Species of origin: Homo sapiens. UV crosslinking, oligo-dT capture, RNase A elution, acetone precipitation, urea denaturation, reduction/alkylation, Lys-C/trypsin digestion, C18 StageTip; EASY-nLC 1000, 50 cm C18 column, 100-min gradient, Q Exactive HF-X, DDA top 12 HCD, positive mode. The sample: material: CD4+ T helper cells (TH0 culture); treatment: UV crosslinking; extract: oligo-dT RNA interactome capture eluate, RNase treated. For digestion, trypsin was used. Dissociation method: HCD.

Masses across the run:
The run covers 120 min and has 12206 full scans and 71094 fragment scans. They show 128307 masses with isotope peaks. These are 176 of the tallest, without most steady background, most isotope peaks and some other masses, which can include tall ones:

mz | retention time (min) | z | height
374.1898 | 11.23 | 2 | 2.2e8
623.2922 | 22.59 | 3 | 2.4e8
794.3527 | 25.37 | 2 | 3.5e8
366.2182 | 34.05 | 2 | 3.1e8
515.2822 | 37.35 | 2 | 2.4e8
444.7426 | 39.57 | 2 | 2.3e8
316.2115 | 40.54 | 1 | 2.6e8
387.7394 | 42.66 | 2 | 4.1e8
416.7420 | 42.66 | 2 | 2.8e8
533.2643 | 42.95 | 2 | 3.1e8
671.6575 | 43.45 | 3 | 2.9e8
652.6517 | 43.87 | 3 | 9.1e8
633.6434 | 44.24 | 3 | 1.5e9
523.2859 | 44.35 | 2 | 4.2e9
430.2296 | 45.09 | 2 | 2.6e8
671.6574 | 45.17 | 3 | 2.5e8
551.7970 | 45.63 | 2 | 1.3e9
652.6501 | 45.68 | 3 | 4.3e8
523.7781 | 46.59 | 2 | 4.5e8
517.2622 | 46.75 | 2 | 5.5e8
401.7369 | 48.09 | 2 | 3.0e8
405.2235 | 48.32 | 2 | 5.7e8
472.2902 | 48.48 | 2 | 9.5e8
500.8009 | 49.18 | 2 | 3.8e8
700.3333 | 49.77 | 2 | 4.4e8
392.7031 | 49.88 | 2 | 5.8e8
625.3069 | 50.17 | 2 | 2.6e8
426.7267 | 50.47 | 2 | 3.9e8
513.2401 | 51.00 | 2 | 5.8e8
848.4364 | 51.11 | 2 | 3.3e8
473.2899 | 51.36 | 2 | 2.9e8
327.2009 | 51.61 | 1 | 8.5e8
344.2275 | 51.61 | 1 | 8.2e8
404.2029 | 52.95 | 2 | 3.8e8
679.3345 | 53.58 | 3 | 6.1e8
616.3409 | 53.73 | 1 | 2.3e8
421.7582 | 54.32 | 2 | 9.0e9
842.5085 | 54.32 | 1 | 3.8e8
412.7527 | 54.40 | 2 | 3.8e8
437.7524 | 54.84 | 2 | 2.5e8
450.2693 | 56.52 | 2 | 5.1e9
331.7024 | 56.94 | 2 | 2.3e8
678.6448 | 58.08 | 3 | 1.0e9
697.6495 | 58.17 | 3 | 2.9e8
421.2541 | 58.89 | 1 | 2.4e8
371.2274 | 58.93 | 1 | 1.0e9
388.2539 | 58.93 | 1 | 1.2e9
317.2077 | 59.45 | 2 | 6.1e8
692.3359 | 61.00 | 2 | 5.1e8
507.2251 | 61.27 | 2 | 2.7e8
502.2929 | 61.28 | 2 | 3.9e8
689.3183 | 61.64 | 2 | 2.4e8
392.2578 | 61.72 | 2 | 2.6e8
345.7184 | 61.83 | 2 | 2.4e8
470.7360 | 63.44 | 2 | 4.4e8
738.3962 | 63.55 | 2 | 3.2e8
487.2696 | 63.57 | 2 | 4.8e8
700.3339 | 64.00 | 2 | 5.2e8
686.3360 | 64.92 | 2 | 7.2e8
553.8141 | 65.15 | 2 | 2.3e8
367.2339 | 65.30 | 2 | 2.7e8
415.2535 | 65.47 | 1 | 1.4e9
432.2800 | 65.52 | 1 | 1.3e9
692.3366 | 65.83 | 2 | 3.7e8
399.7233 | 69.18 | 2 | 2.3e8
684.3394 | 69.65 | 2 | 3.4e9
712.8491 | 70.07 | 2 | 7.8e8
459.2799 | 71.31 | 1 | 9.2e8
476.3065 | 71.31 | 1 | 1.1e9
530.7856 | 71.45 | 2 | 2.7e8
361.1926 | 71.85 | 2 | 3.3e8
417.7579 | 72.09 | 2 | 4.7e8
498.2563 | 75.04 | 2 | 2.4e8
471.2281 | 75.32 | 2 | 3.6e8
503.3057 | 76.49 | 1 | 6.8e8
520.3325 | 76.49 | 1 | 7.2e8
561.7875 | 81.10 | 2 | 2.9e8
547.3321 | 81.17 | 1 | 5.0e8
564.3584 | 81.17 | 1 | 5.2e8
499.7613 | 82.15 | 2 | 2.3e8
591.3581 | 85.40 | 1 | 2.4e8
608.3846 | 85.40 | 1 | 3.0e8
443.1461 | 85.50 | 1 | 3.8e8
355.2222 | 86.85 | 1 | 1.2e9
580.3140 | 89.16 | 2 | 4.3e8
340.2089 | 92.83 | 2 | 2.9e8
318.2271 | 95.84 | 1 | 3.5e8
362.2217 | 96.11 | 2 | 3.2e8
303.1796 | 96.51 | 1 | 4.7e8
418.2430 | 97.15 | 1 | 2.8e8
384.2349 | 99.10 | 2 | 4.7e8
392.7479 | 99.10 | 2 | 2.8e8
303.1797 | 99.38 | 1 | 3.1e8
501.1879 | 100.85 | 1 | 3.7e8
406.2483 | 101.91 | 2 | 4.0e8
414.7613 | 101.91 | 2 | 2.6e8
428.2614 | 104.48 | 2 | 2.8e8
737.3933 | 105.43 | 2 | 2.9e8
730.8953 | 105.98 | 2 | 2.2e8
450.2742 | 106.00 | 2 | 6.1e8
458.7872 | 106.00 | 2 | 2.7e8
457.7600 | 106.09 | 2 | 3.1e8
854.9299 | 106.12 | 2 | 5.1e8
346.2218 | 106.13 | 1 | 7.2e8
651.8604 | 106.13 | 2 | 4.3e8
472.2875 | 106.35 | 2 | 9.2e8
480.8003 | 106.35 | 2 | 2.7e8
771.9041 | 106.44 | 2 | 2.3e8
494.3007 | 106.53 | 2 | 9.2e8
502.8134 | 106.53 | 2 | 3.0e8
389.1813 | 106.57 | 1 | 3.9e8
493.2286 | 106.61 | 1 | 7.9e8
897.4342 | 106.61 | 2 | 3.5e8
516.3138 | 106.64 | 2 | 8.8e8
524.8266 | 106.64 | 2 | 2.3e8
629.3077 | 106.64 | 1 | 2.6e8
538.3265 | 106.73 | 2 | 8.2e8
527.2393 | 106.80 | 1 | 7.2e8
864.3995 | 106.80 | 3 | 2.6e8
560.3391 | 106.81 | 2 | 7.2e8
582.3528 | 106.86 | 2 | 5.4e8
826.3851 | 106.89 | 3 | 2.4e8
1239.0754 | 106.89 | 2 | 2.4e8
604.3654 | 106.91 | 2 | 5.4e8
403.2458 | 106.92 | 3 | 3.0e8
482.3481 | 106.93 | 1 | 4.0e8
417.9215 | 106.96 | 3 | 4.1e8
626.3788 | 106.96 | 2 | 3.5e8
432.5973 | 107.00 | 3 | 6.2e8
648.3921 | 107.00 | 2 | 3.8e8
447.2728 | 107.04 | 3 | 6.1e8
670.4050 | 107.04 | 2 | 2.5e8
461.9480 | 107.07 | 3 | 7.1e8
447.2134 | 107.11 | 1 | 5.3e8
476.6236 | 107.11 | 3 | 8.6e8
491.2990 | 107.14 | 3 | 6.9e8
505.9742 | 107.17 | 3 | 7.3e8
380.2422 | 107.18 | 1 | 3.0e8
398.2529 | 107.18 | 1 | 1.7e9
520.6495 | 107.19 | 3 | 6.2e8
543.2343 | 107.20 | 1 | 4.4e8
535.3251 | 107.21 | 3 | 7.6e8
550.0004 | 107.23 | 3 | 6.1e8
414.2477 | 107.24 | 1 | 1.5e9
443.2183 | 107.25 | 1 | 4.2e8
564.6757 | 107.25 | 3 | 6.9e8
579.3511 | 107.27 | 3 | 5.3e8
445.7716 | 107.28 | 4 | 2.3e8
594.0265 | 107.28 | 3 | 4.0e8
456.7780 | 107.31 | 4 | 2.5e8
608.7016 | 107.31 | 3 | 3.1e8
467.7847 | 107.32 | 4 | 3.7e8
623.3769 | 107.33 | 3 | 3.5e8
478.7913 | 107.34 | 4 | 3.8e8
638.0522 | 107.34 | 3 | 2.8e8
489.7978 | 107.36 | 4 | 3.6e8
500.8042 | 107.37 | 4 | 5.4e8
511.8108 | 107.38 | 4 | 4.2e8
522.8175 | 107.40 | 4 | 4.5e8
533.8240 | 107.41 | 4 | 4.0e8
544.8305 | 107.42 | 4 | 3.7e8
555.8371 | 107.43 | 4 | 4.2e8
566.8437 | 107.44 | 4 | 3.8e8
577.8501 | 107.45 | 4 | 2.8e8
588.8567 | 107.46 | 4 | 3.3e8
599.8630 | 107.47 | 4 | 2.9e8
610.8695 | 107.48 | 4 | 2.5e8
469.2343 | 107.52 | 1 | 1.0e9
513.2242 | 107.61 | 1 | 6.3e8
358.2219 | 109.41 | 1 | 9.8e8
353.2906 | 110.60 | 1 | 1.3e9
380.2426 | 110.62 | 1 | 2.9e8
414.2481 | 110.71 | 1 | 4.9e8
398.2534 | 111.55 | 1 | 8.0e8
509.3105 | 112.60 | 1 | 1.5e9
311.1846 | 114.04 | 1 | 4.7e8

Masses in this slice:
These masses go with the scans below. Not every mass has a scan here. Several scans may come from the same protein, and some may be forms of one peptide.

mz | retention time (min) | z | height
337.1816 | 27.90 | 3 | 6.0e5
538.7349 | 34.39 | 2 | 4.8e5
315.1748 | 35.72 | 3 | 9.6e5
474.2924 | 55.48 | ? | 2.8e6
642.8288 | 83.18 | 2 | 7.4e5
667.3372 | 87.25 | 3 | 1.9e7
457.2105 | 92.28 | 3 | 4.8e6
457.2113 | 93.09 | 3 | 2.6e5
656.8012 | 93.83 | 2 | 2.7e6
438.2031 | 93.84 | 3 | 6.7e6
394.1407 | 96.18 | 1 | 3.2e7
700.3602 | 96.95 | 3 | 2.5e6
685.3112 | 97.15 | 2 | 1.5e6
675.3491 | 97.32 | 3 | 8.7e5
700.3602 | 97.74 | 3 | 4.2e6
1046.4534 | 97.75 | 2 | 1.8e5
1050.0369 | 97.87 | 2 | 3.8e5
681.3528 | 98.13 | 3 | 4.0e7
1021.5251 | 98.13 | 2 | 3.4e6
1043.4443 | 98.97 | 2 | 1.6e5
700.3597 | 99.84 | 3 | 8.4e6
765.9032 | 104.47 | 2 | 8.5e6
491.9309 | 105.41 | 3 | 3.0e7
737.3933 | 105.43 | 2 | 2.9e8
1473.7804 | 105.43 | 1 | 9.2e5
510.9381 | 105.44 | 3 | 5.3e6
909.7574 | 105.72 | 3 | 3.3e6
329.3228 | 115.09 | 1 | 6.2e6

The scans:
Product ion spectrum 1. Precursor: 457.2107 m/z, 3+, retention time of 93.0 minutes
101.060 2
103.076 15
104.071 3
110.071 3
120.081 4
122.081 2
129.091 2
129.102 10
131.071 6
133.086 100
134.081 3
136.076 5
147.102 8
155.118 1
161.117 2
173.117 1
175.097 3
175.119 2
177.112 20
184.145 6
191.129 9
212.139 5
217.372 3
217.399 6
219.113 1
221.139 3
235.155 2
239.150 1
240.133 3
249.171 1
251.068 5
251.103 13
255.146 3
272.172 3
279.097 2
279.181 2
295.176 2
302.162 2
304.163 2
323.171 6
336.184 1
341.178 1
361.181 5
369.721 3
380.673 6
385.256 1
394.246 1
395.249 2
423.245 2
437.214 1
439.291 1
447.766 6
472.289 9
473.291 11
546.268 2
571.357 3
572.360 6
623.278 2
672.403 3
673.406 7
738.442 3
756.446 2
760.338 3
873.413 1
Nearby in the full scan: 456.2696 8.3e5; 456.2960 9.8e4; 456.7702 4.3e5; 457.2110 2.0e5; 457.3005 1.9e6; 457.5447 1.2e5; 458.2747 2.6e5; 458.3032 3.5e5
Interpreted peaks:
immonium H 110.071
immonium F 120.081
immonium Y 136.076
y1 175.119
a2 251.103
b2 279.097
y2 361.181
y5(2+) 380.673
y6(2+) 437.214
y8(2+) 546.268
y4 623.278
y5 760.338
y6 873.413
Shortlist:
1. DYAFIHFDE(+57.02)R | 30%
2. DYAFIHFD(+57.02)ER | 10%
Protein: Heterogeneous nuclear ribonucleoprotein Q (SYNCRIP, O60506), if the peptide is right

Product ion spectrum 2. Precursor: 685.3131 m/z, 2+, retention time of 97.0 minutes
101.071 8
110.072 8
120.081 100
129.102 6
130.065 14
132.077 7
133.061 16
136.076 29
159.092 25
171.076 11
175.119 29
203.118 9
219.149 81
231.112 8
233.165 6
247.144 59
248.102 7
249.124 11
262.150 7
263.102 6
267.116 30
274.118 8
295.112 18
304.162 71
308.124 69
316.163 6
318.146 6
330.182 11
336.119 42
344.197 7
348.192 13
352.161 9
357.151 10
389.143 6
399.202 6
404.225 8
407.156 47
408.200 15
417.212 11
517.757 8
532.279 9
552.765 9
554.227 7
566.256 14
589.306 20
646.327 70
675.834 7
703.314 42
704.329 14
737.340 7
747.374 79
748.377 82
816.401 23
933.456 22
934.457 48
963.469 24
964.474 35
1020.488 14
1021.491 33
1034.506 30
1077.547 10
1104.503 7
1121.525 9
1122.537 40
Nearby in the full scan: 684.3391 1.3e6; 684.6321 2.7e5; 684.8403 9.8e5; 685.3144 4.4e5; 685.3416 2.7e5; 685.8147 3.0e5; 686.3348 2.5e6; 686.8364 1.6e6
Interpreted peaks:
immonium H 110.072
immonium F 120.081
immonium Y 136.076
y1 175.119
y2 304.162
a2 308.124
b2 336.119
y5(2+) 352.161
b3-H2O 389.143
b3 407.156
y8(2+) 517.757
b4 554.227
y4 566.256
y5 703.314
y6 816.401
y7 963.469
y8 1034.506
Shortlist:
1. D(+57.02)YAFIHFDER | 55%
2. (+57.02)-DYAFIHFDER | 10%
Protein: Heterogeneous nuclear ribonucleoprotein Q (SYNCRIP, O60506), if the peptide is right

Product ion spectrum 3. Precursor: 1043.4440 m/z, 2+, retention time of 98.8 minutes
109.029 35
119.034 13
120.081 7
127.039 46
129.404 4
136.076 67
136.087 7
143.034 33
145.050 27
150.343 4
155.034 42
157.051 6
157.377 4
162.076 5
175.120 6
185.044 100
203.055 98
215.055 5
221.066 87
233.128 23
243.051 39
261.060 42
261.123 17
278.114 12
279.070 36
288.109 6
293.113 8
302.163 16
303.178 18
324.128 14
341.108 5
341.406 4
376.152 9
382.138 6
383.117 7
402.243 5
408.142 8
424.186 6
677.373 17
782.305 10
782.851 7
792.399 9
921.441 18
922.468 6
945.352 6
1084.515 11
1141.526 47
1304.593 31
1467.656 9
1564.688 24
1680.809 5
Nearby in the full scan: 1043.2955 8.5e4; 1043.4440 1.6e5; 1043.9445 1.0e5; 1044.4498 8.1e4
Interpreted peaks:
immonium F 120.081
immonium Y 136.076
y1 175.120
b3 278.114
y3 303.178
internal DPY 376.152
y4 402.243
internal YED 408.142
internal PYY 424.186
y6 677.373
b7 782.305
y13(2+) 782.851
y7 792.399
y8 921.441
y9 1084.515
y10 1141.526
y11 1304.593
y12 1467.656
Shortlist:
1. GGYEDPYYGYEDFQVGAR | 99%
Protein: Heterogeneous nuclear ribonucleoprotein Q (SYNCRIP, O60506)

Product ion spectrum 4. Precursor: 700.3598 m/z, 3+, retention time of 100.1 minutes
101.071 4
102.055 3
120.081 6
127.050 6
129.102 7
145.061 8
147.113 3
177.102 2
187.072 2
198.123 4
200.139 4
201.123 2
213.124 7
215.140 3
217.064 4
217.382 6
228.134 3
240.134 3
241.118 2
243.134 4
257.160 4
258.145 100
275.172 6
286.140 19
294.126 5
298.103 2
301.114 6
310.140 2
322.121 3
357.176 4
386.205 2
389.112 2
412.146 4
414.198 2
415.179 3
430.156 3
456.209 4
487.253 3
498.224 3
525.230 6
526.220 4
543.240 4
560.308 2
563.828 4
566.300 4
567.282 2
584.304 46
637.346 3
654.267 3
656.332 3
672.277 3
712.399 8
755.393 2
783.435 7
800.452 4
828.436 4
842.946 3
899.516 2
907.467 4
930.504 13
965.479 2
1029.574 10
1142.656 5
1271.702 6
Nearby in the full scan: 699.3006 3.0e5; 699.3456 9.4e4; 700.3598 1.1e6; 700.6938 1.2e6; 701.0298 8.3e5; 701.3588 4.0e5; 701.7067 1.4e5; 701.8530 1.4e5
Interpreted peaks:
immonium Q 101.071
immonium E 102.055
immonium F 120.081
y1-H2O 129.102
a1 145.061
y1 147.113
internal EG 187.072
internal AK 200.139
internal LE-CO 215.140
internal NI 228.134
internal LE 243.134
y2-H2O 257.160
a2 258.145
y2 275.172
b2 286.140
internal GEN 301.114
internal PPD 310.140
internal ENI 357.176
internal GENI 414.198
b3 415.179
internal EGEN 430.156
y4 487.253
y5-NH3 567.282
y5 584.304
y6 712.399
y7 783.435
y15(2+) 842.946
y16(2+) 907.467
y8 930.504
y9 1029.574
y10 1142.656
y11 1271.702
Shortlist:
1. (+57.02)-DLEGENIEIVFAKPPDQK | 50%
2. D(+57.02)LEGENIEIVFAKPPDQK | 20%
Protein: Heterogeneous nuclear ribonucleoprotein Q (SYNCRIP, O60506), if the peptide is right

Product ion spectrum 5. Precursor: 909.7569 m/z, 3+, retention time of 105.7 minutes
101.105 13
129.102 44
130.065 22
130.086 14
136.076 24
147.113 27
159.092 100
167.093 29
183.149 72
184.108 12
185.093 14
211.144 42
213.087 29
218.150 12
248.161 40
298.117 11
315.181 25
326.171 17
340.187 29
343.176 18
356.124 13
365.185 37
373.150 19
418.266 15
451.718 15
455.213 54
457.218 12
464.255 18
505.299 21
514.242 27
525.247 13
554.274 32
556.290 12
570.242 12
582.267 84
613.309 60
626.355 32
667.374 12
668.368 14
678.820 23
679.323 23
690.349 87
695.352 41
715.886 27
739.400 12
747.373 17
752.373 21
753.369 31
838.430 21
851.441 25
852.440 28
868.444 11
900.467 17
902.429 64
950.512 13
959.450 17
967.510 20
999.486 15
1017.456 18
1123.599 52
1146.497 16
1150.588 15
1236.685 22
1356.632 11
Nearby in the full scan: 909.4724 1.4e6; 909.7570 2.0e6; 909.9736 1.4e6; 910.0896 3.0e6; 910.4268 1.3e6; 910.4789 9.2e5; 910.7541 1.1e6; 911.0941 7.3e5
Interpreted peaks:
a1 129.102
y1-NH3 130.086
y1 147.113
immonium W 159.092
y2 218.150
a2 315.181
internal DPI 326.171
internal PIE 340.187
b2 343.176
y3 365.185
internal WAD 373.150
y8(2+) 451.718
internal DPIE 455.213
internal WGNV 457.218
y4 464.255
b4 514.242
b5 613.309
y6-CH4SO 626.355
y12(2+) 678.820
y12(2+) M+1 679.323
y6 690.349
b7-H2O 753.369
y8-CH4SO 838.430
b8-H2O 852.440
y8 902.429
b9 999.486
y9 1017.456
y10 1146.497
y12 1356.632
Shortlist:
1. (+57.02)-VWGNVGTVEWADPIEDPDPEVM(+15.99)AK | 60%
Protein: Heterogeneous nuclear ribonucleoprotein Q (SYNCRIP, O60506), if the peptide is right

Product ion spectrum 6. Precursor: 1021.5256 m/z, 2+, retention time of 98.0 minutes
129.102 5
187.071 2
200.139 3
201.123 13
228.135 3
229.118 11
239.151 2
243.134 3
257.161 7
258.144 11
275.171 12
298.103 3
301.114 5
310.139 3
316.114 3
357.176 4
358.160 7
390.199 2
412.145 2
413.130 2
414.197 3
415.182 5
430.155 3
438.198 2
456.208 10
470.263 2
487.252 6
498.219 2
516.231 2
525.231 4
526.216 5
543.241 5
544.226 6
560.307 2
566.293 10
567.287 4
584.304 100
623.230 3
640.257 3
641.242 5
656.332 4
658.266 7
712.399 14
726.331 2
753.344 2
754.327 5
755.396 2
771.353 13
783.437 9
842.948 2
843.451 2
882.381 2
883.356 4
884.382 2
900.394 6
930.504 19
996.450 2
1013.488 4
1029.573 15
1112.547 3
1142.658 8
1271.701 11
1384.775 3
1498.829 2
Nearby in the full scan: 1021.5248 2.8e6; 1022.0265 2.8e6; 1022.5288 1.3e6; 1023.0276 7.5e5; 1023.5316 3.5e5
Interpreted peaks:
y1-H2O 129.102
internal EG 187.071
internal AK 200.139
a2 201.123
internal NI 228.135
b2 229.118
internal LE 243.134
y2-H2O 257.161
y2-NH3 258.144
y2 275.171
internal EGE-H2O 298.103
internal GEN 301.114
internal PPD 310.139
internal EGE 316.114
internal ENI 357.176
b3 358.160
y3 390.199
internal GENI 414.197
b4 415.182
internal EGEN 430.155
internal PPDQ 438.198
internal NIEI 470.263
y4 487.252
a5 516.231
b5-H2O 526.216
b5 544.226
y5-H2O 566.293
y5 584.304
b6-H2O 640.257
b6-NH3 641.242
b6 658.266
y6 712.399
b7-H2O 753.344
b7-NH3 754.327
b7 771.353
y7 783.437
y15(2+) 842.948
y15(2+) M+1 843.451
b8-H2O 882.381
b8 900.394
y8 930.504
b9-NH3 996.450
b9 1013.488
y9 1029.573
b10 1112.547
y10 1142.658
y11 1271.701
y12 1384.775
y13 1498.829
Shortlist:
1. DLEGENIEIVFAKPPDQK | 99%
Protein: Heterogeneous nuclear ribonucleoprotein Q (SYNCRIP, O60506)

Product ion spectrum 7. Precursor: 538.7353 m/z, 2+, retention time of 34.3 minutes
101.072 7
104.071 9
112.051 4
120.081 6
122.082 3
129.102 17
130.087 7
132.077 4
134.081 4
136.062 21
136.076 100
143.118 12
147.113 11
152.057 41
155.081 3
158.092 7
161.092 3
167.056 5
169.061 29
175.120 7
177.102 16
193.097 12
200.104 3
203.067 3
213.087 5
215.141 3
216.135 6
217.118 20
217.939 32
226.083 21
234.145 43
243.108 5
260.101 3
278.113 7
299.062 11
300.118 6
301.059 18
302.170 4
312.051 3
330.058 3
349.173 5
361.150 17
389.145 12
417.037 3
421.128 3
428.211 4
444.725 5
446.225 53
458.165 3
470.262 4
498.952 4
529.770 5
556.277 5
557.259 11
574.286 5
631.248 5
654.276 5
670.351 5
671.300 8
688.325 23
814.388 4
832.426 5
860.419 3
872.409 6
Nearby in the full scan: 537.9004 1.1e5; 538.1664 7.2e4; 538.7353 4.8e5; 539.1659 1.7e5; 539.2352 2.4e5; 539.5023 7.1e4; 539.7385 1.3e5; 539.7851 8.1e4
Interpreted peaks:
immonium Q 101.072
y1-H2O 129.102
y1-NH3 130.087
immonium Y 136.076
y1 147.113
b2 169.061
internal DS 203.067
internal PD 213.087
y2-H2O 216.135
y2-NH3 217.118
b3 226.083
y2 234.145
internal NQ 243.108
internal YN 278.113
internal PDS 300.118
y3 349.173
a4 361.150
b4 389.145
y4-H2O 428.211
y4 446.225
y5-H2O 556.277
y5-NH3 557.259
y5 574.286
b6 631.248
y6-NH3 671.300
y6 688.325
Shortlist:
1. AD(-18.01)GYNQPDSK | 90%
Protein: Heterogeneous nuclear ribonucleoprotein Q (SYNCRIP, O60506) (or a close relative)

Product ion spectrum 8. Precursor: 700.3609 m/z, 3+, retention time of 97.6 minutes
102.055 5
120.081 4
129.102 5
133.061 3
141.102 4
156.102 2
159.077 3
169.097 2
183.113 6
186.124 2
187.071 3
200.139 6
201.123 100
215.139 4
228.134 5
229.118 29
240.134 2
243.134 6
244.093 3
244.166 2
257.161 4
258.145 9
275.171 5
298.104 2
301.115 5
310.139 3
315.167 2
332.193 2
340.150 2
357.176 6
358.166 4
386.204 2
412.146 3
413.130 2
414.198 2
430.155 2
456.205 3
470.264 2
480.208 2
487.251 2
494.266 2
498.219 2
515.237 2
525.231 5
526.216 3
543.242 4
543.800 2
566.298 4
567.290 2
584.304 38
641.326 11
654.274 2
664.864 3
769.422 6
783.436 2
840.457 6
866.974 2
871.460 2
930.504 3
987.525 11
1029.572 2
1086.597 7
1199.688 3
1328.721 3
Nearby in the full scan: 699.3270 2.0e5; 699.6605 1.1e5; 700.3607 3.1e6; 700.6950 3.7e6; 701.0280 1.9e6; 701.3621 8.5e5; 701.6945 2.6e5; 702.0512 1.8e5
Relative to scan 6, the neutral mass is about 57.02 Da heavier. The peaks in common include scan 6's b2, y2, y4 and y5. Moved by the same mass: that scan's y6 to 769.422, y7 to 840.457, y8 to 987.525, y9 to 1086.597, y10 to 1199.688.
Interpreted peaks:
immonium E 102.055
immonium F 120.081
y1-H2O 129.102
internal EG-CO 159.077
internal EG 187.071
internal NI-CO 200.139
a2 201.123
internal LE-CO 215.139
internal NI 228.134
b2 229.118
internal LE 243.134
internal EN 244.093
y2-H2O 257.161
y2-NH3 258.145
y2 275.171
internal GEN 301.115
internal PPD 310.139
b3-H2O 340.150
internal ENI 357.176
internal GENI 414.198
internal EGEN 430.155
internal NIEI 470.264
y4 487.251
y8(2+) 494.266
b5-H2O 526.216
y9(2+) 543.800
y5-H2O 566.298
y5 584.304
y11(2+) 664.864
y6 769.422
y7 840.457
y15(2+) 871.460
y8 987.525
y9 1086.597
y10 1199.688
y11 1328.721
Shortlist:
1. DLEGENIEIVFAK(+57.02)PPDQK | 75%
Protein: Heterogeneous nuclear ribonucleoprotein Q (SYNCRIP, O60506), if the peptide is right

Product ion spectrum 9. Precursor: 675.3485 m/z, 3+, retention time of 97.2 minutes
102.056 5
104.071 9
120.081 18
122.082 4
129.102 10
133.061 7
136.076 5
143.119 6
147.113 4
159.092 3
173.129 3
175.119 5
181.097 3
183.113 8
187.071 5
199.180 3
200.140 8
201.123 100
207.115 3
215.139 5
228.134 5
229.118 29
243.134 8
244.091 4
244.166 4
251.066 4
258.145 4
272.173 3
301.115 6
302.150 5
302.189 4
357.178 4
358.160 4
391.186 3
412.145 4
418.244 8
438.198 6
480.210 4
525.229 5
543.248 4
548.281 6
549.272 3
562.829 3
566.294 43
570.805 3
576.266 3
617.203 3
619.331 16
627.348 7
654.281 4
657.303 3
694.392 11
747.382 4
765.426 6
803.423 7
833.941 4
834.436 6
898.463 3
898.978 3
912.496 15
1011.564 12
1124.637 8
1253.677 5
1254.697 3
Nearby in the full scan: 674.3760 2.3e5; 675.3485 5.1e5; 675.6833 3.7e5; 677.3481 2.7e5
Relative to scan 6, this peptide measures about 18.01 Da lighter. Recurring here: scan 6's b2 and b3. Moved by the same mass: scan 6's y5 to 566.294, y6 to 694.392, y7 to 765.426, y8 to 912.496, y9 to 1011.564.
Interpreted peaks:
immonium E 102.056
immonium F 120.081
y1-H2O 129.102
y1 147.113
internal EG 187.071
internal AK 200.140
a2 201.123
internal LE-CO 215.139
internal NI 228.134
b2 229.118
internal LE 243.134
internal EN 244.091
y2-NH3 258.145
internal GEN 301.115
internal ENI 357.178
b3 358.160
y5-H2O 548.281
y5-NH3 549.272
y10(2+) 562.829
y5 566.294
y11(2+) 627.348
y6 694.392
y7 765.426
y15(2+) 833.941
y15(2+) M+1 834.436
y16(2+) 898.463
y8 912.496
y9 1011.564
y10 1124.637
y11 1253.677
Shortlist:
1. DLEGENIEIVFAKPPD(-18.01)QK | 85%
Protein: Heterogeneous nuclear ribonucleoprotein Q (SYNCRIP, O60506)

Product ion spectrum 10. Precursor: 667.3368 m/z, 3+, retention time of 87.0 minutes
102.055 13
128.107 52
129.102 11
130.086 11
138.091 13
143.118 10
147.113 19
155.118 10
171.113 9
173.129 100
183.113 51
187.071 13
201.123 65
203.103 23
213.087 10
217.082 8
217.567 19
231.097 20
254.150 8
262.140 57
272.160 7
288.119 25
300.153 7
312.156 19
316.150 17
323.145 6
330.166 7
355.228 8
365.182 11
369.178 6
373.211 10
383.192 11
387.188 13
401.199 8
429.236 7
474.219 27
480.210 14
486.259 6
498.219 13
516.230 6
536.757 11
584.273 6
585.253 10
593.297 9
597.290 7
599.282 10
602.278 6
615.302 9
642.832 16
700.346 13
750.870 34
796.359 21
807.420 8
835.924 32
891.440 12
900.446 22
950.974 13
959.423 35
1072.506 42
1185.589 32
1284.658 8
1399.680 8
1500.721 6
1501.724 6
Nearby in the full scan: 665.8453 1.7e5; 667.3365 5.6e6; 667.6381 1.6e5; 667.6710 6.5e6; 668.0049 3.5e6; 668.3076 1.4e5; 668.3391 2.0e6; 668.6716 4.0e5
Interpreted peaks:
immonium E 102.055
y1-H2O 129.102
y1-NH3 130.086
internal GL-CO 143.118
y1 147.113
internal GL 171.113
a2 173.129
b2-H2O 183.113
internal EG 187.071
b2 201.123
internal TE-CO 203.103
internal PD 213.087
internal TD 217.082
internal TE 231.097
internal GLT-H2O 254.150
y2 262.140
internal GLT 272.160
internal TEG 288.119
internal EGL 300.153
b3-H2O 312.156
internal TDV 316.150
internal H(+57.02)Q 323.145
b3 330.166
b4-H2O 369.178
b4 387.188
internal LTDV 429.236
y4 474.219
y7(2+) 480.210
y8(2+) 536.757
y5-H2O 584.273
y5-NH3 585.253
y9(2+) 593.297
y5 602.278
y10(2+) 642.832
y11(2+) 700.346
y12(2+) 750.870
y6 796.359
y14(2+) 835.924
y15-H2O(2+) 891.440
y15(2+) 900.446
y16(2+) 950.974
y7 959.423
y8 1072.506
y9 1185.589
y10 1284.658
y11 1399.680
y12 1500.721
y12 M+1 1501.724
Shortlist:
1. VTEGLTDVILYH(+57.02)QPDDK | 90%
Protein: Heterogeneous nuclear ribonucleoprotein Q (SYNCRIP, O60506)

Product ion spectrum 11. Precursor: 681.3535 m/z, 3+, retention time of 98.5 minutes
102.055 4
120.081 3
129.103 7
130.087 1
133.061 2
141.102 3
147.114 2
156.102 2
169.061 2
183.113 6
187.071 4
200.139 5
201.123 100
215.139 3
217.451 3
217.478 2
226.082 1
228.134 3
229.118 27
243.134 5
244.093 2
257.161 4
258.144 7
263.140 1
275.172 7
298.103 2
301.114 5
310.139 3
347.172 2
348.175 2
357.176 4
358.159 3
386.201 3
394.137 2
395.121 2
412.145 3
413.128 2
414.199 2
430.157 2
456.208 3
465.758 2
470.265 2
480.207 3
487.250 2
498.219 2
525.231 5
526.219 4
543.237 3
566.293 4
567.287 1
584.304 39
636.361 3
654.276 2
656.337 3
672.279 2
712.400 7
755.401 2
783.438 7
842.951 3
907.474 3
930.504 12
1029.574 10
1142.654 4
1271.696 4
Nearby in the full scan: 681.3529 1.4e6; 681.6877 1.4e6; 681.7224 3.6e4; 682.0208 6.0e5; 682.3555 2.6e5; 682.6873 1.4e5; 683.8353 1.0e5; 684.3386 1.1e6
Same neutral mass as scan 6, at another charge. The peaks in common include scan 6's y5, y6, y7, y8, y9, y10, y11 and y15(2+).
Interpreted peaks:
immonium E 102.055
immonium F 120.081
y1-H2O 129.103
y1-NH3 130.087
y1 147.114
internal EG-H2O 169.061
internal EG 187.071
internal AK 200.139
a2 201.123
internal LE-CO 215.139
internal EN-H2O 226.082
internal NI 228.134
b2 229.118
internal LE 243.134
internal EN 244.093
y2-H2O 257.161
y2-NH3 258.144
y2 275.172
internal GEN 301.114
internal PPD 310.139
internal ENI 357.176
b3 358.159
internal GENI 414.199
internal EGEN 430.157
y8(2+) 465.758
internal NIEI 470.265
y4 487.250
b5-H2O 526.219
y5-H2O 566.293
y5 584.304
y11(2+) 636.361
y6 712.400
y7 783.438
y15(2+) 842.951
y16(2+) 907.474
y8 930.504
y9 1029.574
y10 1142.654
y11 1271.696
Shortlist:
1. DLEGENIEIVFAKPPDQK | 99%
Protein: Heterogeneous nuclear ribonucleoprotein Q (SYNCRIP, O60506)

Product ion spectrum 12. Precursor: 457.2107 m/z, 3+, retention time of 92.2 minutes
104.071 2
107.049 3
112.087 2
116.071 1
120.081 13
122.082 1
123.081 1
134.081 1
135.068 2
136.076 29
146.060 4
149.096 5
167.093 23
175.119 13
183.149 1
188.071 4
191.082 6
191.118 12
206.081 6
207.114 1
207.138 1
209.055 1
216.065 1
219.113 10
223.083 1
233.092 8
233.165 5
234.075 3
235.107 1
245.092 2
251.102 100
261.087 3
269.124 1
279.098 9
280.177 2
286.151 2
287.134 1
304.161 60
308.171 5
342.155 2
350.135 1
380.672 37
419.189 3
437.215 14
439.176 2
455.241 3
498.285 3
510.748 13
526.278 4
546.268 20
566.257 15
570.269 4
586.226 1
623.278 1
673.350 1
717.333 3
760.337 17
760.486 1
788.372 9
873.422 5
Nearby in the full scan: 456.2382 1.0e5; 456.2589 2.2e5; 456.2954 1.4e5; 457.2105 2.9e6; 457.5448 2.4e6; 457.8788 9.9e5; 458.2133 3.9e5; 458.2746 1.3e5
Interpreted peaks:
immonium R-NH3 112.087
immonium F 120.081
immonium Y 136.076
y1 175.119
internal AF-CO 191.118
internal YA-CO 207.114
internal AF 219.113
internal YA 235.107
a2 251.102
b2-H2O 261.087
b2 279.098
internal IH(+57.02)-CO 280.177
y2-H2O 286.151
y2-NH3 287.134
y2 304.161
internal IH(+57.02) 308.171
internal H(+57.02)F 342.155
b3 350.135
y5(2+) 380.672
y3 419.189
y6(2+) 437.215
internal FIH(+57.02) 455.241
y7(2+) 510.748
internal AFIH(+57.02) 526.278
y8(2+) 546.268
y4 566.257
internal IH(+57.02)FD 570.269
internal H(+57.02)FDE 586.226
y5 760.337
y6 873.422
Shortlist:
1. DYAFIH(+57.02)FDER | 75%
Protein: Heterogeneous nuclear ribonucleoprotein Q (SYNCRIP, O60506), if the peptide is right

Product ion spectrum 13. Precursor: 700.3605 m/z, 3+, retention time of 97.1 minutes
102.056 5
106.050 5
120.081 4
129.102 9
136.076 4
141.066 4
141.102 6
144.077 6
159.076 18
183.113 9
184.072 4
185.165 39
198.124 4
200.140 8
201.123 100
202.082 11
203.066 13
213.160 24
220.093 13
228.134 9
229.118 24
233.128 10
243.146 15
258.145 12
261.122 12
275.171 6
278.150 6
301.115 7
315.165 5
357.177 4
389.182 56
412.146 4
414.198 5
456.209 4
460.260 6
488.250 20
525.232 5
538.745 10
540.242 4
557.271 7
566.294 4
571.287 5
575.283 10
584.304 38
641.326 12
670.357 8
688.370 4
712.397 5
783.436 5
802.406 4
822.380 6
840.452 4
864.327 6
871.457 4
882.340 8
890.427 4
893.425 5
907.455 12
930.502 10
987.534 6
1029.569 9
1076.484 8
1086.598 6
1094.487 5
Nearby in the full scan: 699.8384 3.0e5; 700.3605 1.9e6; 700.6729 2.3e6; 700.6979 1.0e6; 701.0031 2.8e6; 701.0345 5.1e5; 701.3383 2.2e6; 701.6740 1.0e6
Interpreted peaks:
immonium E 102.056
immonium F 120.081
y1-H2O 129.102
a2 201.123
b2 229.118
y2-NH3 258.145
y2 275.171
internal NIE 357.177
internal E(+57.02)NI 414.198
y5-H2O 566.294
y5 584.304
y6 712.397
y7 783.436
y15(2+) 871.457
y8 930.502
y9 1029.569
Shortlist:
1. DLEGE(+57.02)NIEIVFAKPPDQK | 15%
2. DLEGENIE(+57.02)IVFAKPPDQK | 15%
3. DLE(+57.02)GENIEIVFAKPPDQK | 10%
Protein: Heterogeneous nuclear ribonucleoprotein Q (SYNCRIP, O60506), if the peptide is right

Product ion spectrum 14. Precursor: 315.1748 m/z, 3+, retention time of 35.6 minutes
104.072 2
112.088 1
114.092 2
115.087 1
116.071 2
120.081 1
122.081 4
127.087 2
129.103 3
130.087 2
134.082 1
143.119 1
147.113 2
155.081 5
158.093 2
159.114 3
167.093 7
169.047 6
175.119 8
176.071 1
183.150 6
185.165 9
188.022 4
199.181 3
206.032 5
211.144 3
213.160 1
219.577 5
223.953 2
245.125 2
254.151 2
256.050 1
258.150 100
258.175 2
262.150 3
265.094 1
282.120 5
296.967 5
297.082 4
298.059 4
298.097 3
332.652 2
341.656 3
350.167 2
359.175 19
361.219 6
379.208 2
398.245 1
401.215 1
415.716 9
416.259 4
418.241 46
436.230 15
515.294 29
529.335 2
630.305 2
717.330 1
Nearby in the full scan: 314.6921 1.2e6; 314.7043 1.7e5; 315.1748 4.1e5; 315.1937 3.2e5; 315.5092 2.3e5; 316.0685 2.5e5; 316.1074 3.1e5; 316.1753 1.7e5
Interpreted peaks:
immonium R-NH3 112.088
immonium F 120.081
y1-NH3 158.093
y1 175.119
a2 199.181
y6-H2O(2+) 350.167
y6(2+) 359.175
y3 379.208
y7(2+) 415.716
y4 436.230
y5 630.305
Shortlist:
1. ILSH(+57.02)GGFR | 75%
Protein: Interleukin enhancer-binding factor 2 (ILF2, Q12905), if the peptide is right

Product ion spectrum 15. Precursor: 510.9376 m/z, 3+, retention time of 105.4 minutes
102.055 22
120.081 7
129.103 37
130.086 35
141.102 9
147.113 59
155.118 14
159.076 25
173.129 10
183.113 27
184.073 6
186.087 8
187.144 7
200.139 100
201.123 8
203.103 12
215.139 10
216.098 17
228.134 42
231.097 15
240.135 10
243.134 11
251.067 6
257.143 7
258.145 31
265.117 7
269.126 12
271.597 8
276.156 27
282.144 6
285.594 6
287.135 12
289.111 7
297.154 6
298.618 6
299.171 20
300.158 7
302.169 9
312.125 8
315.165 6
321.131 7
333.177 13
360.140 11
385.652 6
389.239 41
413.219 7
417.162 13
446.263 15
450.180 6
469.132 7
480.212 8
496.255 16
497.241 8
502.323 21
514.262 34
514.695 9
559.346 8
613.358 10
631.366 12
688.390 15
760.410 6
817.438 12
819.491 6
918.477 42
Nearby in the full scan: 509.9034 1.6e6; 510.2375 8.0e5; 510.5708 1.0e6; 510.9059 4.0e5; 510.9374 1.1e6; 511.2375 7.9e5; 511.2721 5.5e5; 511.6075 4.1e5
Interpreted peaks:
immonium E 102.055
y1-H2O 129.103
y1-NH3 130.086
y1 147.113
internal TV-CO 173.129
internal TV-H2O 183.113
internal AN 186.087
a2 200.139
internal TV 201.123
internal EI-CO 215.139
internal NT 216.098
b2 228.134
internal EI 243.134
y2-H2O 258.145
internal ANT-H2O 269.126
y2 276.156
b3-NH3 282.144
internal ANT 287.135
internal NTV-H2O 297.154
b3 299.171
internal TVT 302.169
internal NTV 315.165
y3 389.239
b4 413.219
internal TE(+57.02)E 417.162
b5-H2O 496.255
y4 502.323
b5 514.262
y5-H2O 613.358
y5 631.366
y7 918.477
Shortlist:
1. NLANTVTE(+57.02)EILEK | 60%
2. NLANTVTEE(+57.02)ILEK | 10%
Protein: Heterogeneous nuclear ribonucleoprotein Q (SYNCRIP, O60506), if the peptide is right

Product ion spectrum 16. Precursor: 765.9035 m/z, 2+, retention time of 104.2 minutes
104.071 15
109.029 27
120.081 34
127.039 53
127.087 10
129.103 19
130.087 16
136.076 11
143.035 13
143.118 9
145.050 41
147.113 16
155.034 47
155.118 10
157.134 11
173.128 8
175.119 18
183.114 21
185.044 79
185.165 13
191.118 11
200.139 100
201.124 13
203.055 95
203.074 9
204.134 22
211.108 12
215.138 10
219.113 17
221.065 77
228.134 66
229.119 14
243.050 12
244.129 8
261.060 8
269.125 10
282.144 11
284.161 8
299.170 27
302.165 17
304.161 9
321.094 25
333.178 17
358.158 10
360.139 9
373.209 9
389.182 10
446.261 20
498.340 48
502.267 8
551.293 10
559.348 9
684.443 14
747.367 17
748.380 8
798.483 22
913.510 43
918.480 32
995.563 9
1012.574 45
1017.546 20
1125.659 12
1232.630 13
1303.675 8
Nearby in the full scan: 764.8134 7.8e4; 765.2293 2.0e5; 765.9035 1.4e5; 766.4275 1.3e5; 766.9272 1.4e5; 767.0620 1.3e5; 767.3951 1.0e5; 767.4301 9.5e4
Interpreted peaks:
y1-H2O 129.103
y1-NH3 130.087
y1 147.113
a2 200.139
b2-NH3 211.108
b2 228.134
b3-NH3 282.144
b3 299.170
y2 333.178
internal TEE 360.139
y3 446.261
y9-NH3(2+) 551.293
y4 559.348
y7 918.480
y8 1017.546
y10 1232.630
y11 1303.675
Shortlist:
1. NLANTVTEEILE(+57.02)K | 75%
Protein: Heterogeneous nuclear ribonucleoprotein Q (SYNCRIP, O60506), if the peptide is right

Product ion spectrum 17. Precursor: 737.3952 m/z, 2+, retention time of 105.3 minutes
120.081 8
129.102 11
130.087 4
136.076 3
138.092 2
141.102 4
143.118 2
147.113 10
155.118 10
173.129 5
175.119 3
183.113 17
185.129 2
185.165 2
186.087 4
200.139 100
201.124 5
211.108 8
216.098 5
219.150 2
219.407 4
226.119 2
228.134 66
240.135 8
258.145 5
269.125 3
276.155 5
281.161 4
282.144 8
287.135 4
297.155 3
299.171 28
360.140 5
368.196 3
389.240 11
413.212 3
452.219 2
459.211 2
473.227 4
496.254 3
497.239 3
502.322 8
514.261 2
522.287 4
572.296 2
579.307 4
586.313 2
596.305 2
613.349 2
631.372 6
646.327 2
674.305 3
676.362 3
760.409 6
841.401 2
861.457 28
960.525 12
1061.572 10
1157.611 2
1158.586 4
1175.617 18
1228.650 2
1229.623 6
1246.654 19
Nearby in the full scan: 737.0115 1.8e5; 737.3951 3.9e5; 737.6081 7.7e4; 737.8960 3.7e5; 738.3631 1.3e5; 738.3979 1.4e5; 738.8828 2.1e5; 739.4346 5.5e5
Interpreted peaks:
y1-H2O 129.102
y1-NH3 130.087
y1 147.113
internal TV-CO 173.129
internal TV-H2O 183.113
internal LA 185.129
internal AN 186.087
a2 200.139
internal TV 201.124
b2-NH3 211.108
internal NT 216.098
b2 228.134
y2-H2O 258.145
internal ANT-H2O 269.125
y2 276.155
b3-H2O 281.161
b3-NH3 282.144
internal ANT 287.135
b3 299.171
internal TEE 360.140
y3 389.240
b4 413.212
internal VTEE 459.211
internal TEEI 473.227
b5-H2O 496.254
b5-NH3 497.239
y4 502.322
b5 514.261
y9-H2O(2+) 522.287
y10-H2O(2+) 579.307
b6-NH3 596.305
y5 631.372
y6 760.409
y7 861.457
y8 960.525
y9 1061.572
y10-H2O 1157.611
y10-NH3 1158.586
y10 1175.617
y11-H2O 1228.650
y11-NH3 1229.623
y11 1246.654
Shortlist:
1. NLANTVTEEILEK | 99%
Protein: Heterogeneous nuclear ribonucleoprotein Q (SYNCRIP, O60506)

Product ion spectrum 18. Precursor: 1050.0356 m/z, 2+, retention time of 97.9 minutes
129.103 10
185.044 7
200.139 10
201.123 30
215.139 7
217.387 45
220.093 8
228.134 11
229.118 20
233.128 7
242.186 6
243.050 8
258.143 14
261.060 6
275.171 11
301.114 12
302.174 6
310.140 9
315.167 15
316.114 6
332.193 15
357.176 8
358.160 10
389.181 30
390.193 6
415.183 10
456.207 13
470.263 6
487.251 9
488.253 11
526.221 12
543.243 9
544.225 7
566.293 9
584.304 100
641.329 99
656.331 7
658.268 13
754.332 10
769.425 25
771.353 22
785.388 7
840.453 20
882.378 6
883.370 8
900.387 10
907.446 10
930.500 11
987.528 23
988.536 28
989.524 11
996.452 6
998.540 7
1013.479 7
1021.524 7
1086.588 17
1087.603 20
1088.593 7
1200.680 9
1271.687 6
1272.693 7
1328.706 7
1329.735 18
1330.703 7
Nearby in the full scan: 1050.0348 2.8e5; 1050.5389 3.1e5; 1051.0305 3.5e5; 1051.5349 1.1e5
Relative to scan 11, this peptide measures about 57.02 Da heavier. Shared peaks include that scan's b2, b3, y2, y4 and y5. Shifted by that mass: that scan's y6 to 769.425, y7 to 840.453, y8 to 987.528, y9 to 1086.588, y11 to 1328.706.
Interpreted peaks:
y1-H2O 129.103
internal NI-CO 200.139
a2 201.123
internal NI 228.134
b2 229.118
y2-NH3 258.143
y2 275.171
internal GEN 301.114
internal PPD 310.140
internal EGE 316.114
internal ENI 357.176
b3 358.160
y3 390.193
b4 415.183
internal NIEI 470.263
y4 487.251
b5-H2O 526.221
b5 544.225
y5-H2O 566.293
y5 584.304
b6 658.268
b7-NH3 754.332
y6 769.425
b7 771.353
y7 840.453
b8-H2O 882.378
b8-NH3 883.370
b8 900.387
y8 987.528
y8 M+1 988.536
b9-NH3 996.452
b9 1013.479
y9 1086.588
y11 1328.706
Shortlist:
1. DLEGENIEIVFAK(+57.02)PPDQK | 75%
Protein: Heterogeneous nuclear ribonucleoprotein Q (SYNCRIP, O60506), if the peptide is right

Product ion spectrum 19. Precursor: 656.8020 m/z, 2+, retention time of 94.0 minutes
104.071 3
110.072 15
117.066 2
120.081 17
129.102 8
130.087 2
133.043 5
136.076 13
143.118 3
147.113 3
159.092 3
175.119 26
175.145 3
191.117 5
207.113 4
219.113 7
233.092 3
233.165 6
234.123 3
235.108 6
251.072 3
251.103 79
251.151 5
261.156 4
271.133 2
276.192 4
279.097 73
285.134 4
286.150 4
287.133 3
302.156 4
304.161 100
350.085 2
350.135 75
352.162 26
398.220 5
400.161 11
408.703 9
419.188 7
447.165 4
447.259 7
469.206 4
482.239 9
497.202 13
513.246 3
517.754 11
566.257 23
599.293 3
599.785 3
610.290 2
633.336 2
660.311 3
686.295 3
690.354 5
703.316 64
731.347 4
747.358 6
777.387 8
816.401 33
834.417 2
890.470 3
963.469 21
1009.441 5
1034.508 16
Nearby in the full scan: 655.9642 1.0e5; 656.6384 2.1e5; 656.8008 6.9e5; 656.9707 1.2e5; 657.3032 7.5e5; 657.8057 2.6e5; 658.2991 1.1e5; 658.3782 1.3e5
Interpreted peaks:
immonium H 110.072
immonium F 120.081
immonium Y 136.076
y1 175.119
internal AF-CO 191.117
internal YA-CO 207.113
internal AF 219.113
internal YA 235.108
a2 251.103
internal IH 251.151
b2 279.097
internal HF 285.134
y2-H2O 286.150
y2-NH3 287.133
y2 304.161
b3 350.135
y5(2+) 352.162
internal FIH 398.220
internal HFD 400.161
y6(2+) 408.703
y3 419.188
a4 469.206
y7(2+) 482.239
b4 497.202
internal IHFD 513.246
y8(2+) 517.754
y4 566.257
y9(2+) 599.293
b5 610.290
y5-NH3 686.295
y5 703.316
y6 816.401
y7 963.469
b8 1009.441
y8 1034.508
Shortlist:
1. DYAFIHFDER | 99%
Protein: Heterogeneous nuclear ribonucleoprotein Q (SYNCRIP, O60506)

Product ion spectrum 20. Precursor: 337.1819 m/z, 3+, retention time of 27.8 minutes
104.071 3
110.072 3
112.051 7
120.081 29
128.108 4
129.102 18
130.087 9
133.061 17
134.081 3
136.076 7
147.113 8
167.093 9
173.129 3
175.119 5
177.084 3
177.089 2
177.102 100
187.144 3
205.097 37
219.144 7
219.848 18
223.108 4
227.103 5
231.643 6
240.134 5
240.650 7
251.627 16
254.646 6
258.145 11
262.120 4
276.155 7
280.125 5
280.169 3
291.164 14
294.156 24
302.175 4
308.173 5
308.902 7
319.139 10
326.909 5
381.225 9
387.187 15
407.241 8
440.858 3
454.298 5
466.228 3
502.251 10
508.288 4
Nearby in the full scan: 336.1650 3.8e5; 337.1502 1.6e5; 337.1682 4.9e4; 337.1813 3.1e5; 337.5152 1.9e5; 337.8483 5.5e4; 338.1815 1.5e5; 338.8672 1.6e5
Interpreted peaks:
immonium H 110.072
a1 129.102
y1-NH3 130.087
y1 147.113
y4(2+) 251.627
b4(2+) 254.646
y2-H2O 258.145
y2 276.155
b2 294.156
y3-H2O 387.187
b3 407.241
y4 502.251
b4 508.288
Shortlist:
1. (+57.02)-VHLTPEEK | 40%
2. VH(+57.02)LTPEEK | 30%
Protein: Hemoglobin subunit beta (HBB, P68871) (or a close relative), if the peptide is right

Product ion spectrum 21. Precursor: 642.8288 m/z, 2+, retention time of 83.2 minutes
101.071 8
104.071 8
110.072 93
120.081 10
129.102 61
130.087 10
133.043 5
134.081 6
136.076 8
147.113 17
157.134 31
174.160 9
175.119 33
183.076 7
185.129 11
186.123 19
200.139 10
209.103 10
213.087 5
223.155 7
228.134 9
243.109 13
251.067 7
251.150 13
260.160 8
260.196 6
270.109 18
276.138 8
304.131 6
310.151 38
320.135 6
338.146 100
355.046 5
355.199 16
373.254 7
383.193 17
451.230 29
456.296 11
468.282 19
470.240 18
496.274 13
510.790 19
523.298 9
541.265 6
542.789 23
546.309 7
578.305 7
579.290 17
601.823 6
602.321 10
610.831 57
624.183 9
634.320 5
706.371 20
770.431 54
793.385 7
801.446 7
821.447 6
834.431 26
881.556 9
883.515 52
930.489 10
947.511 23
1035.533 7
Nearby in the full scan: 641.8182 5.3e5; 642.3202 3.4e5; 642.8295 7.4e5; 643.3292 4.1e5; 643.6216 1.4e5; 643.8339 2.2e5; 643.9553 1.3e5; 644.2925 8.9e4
Interpreted peaks:
immonium Q 101.071
immonium H 110.072
y1 175.119
b2-H2O 183.076
internal AH 209.103
internal HL-CO 223.155
internal HL 251.150
a3 310.151
b3-H2O 320.135
b3 338.146
y3 373.254
b6(2+) 383.193
b4 451.230
y4-CH4SO 456.296
y8-CH4SO(2+) 510.790
y8(2+) 542.789
y9-CH4SO(2+) 546.309
y9(2+) 578.305
b5 579.290
precursor-CH4SO(2+) 610.831
precursor-NH3(2+) 634.320
y5 706.371
y6-CH4SO 770.431
y6 834.431
y7-CH4SO 883.515
y7-NH3 930.489
y7 947.511
Shortlist:
1. (+42.01)-SAHLQWM(+15.99)VVR | 99%
Protein: Large ribosomal subunit protein eL28 (RPL28, P46779)

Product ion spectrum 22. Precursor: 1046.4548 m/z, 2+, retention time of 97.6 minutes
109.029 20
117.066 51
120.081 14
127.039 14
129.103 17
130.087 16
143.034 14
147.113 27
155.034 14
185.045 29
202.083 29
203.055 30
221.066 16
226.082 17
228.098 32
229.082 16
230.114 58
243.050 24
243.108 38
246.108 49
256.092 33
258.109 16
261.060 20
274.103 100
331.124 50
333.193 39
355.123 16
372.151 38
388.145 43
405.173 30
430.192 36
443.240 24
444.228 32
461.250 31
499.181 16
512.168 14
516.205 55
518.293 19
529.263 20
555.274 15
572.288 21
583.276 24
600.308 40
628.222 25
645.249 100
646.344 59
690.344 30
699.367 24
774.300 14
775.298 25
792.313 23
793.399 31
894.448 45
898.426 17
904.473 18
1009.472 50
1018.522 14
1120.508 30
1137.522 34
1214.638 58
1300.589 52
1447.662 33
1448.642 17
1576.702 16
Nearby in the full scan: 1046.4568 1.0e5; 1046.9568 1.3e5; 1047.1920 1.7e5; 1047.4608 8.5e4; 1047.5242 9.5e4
Interpreted peaks:
a1 117.066
immonium F 120.081
y1-H2O 129.103
y1-NH3 130.087
y1 147.113
internal QE-CO 230.114
internal NQ 243.108
a2 246.108
b2-H2O 256.092
internal QE 258.109
b2 274.103
y2 333.193
internal ENQ 372.151
b3 388.145
internal QEF 405.173
y3-H2O 443.240
y3-NH3 444.228
y3 461.250
b4-NH3 499.181
b4 516.205
y4-NH3 572.288
b5-NH3 628.222
b5 645.249
b6-H2O 774.300
b6-NH3 775.298
b6 792.313
y6 793.399
y7 894.448
y8 1009.472
y9-NH3 1120.508
y9 1137.522
y10 1300.589
y11 1447.662
y12 1576.702
Shortlist:
1. (+57.02)-SENQEFYQDTFGQQWK | 40%
2. SE(+57.02)NQEFYQDTFGQQWK | 30%
Protein: Heterogeneous nuclear ribonucleoprotein Q (SYNCRIP, O60506), if the peptide is right

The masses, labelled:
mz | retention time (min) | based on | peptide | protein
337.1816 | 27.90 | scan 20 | (+57.02)-VHLTPEEK (only a guess) | HBB (or a close relative), if the peptide is right
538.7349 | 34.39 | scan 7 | AD(-18.01)GYNQPDSK | SYNCRIP (or a close relative)
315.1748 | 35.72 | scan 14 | ILSH(+57.02)GGFR (uncertain) | ILF2, if the peptide is right
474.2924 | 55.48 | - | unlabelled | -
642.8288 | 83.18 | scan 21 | (+42.01)-SAHLQWM(+15.99)VVR | RPL28
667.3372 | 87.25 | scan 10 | VTEGLTDVILYH(+57.02)QPDDK | SYNCRIP
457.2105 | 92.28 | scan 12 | DYAFIH(+57.02)FDER (uncertain) | SYNCRIP, if the peptide is right
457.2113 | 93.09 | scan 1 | DYAFIHFDE(+57.02)R (only a guess) | SYNCRIP, if the peptide is right
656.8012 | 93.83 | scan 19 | DYAFIHFDER | SYNCRIP
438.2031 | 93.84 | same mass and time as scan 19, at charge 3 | DYAFIHFDER | SYNCRIP
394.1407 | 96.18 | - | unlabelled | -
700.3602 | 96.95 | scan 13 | DLEGE(+57.02)NIEIVFAKPPDQK (only a guess) | SYNCRIP, if the peptide is right
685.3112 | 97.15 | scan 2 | D(+57.02)YAFIHFDER (uncertain) | SYNCRIP, if the peptide is right
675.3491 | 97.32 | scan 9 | DLEGENIEIVFAKPPD(-18.01)QK | SYNCRIP
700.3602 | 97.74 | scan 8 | DLEGENIEIVFAK(+57.02)PPDQK (uncertain) | SYNCRIP, if the peptide is right
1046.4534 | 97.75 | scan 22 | (+57.02)-SENQEFYQDTFGQQWK (only a guess) | SYNCRIP, if the peptide is right
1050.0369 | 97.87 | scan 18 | DLEGENIEIVFAK(+57.02)PPDQK (uncertain) | SYNCRIP, if the peptide is right
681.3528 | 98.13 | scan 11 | DLEGENIEIVFAKPPDQK | SYNCRIP
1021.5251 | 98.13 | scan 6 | DLEGENIEIVFAKPPDQK | SYNCRIP
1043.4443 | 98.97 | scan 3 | GGYEDPYYGYEDFQVGAR | SYNCRIP
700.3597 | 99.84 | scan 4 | (+57.02)-DLEGENIEIVFAKPPDQK (uncertain) | SYNCRIP, if the peptide is right
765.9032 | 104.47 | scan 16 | NLANTVTEEILE(+57.02)K (uncertain) | SYNCRIP, if the peptide is right
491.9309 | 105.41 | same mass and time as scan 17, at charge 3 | NLANTVTEEILEK | SYNCRIP
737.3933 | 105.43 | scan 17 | NLANTVTEEILEK | SYNCRIP
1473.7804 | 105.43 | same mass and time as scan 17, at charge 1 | NLANTVTEEILEK | SYNCRIP
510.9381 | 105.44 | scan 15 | NLANTVTE(+57.02)EILEK (uncertain) | SYNCRIP, if the peptide is right
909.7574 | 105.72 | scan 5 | (+57.02)-VWGNVGTVEWADPIEDPDPEVM(+15.99)AK (uncertain) | SYNCRIP, if the peptide is right
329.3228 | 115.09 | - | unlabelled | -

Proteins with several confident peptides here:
- Scans 3, 6, 7, 9, 10, 11, 17 and 19: 6 peptides of Heterogeneous nuclear ribonucleoprotein Q (SYNCRIP, O60506). These scans cover residues 266-282, 344-356, 372-381, 395-412, 479-496 and 567-576 of its 623 residues. 1 of the peptides could also come from a close relative. Scans 1, 2, 4, 5, 8, 12, 13, 15, 16, 18 and 22 may belong here too.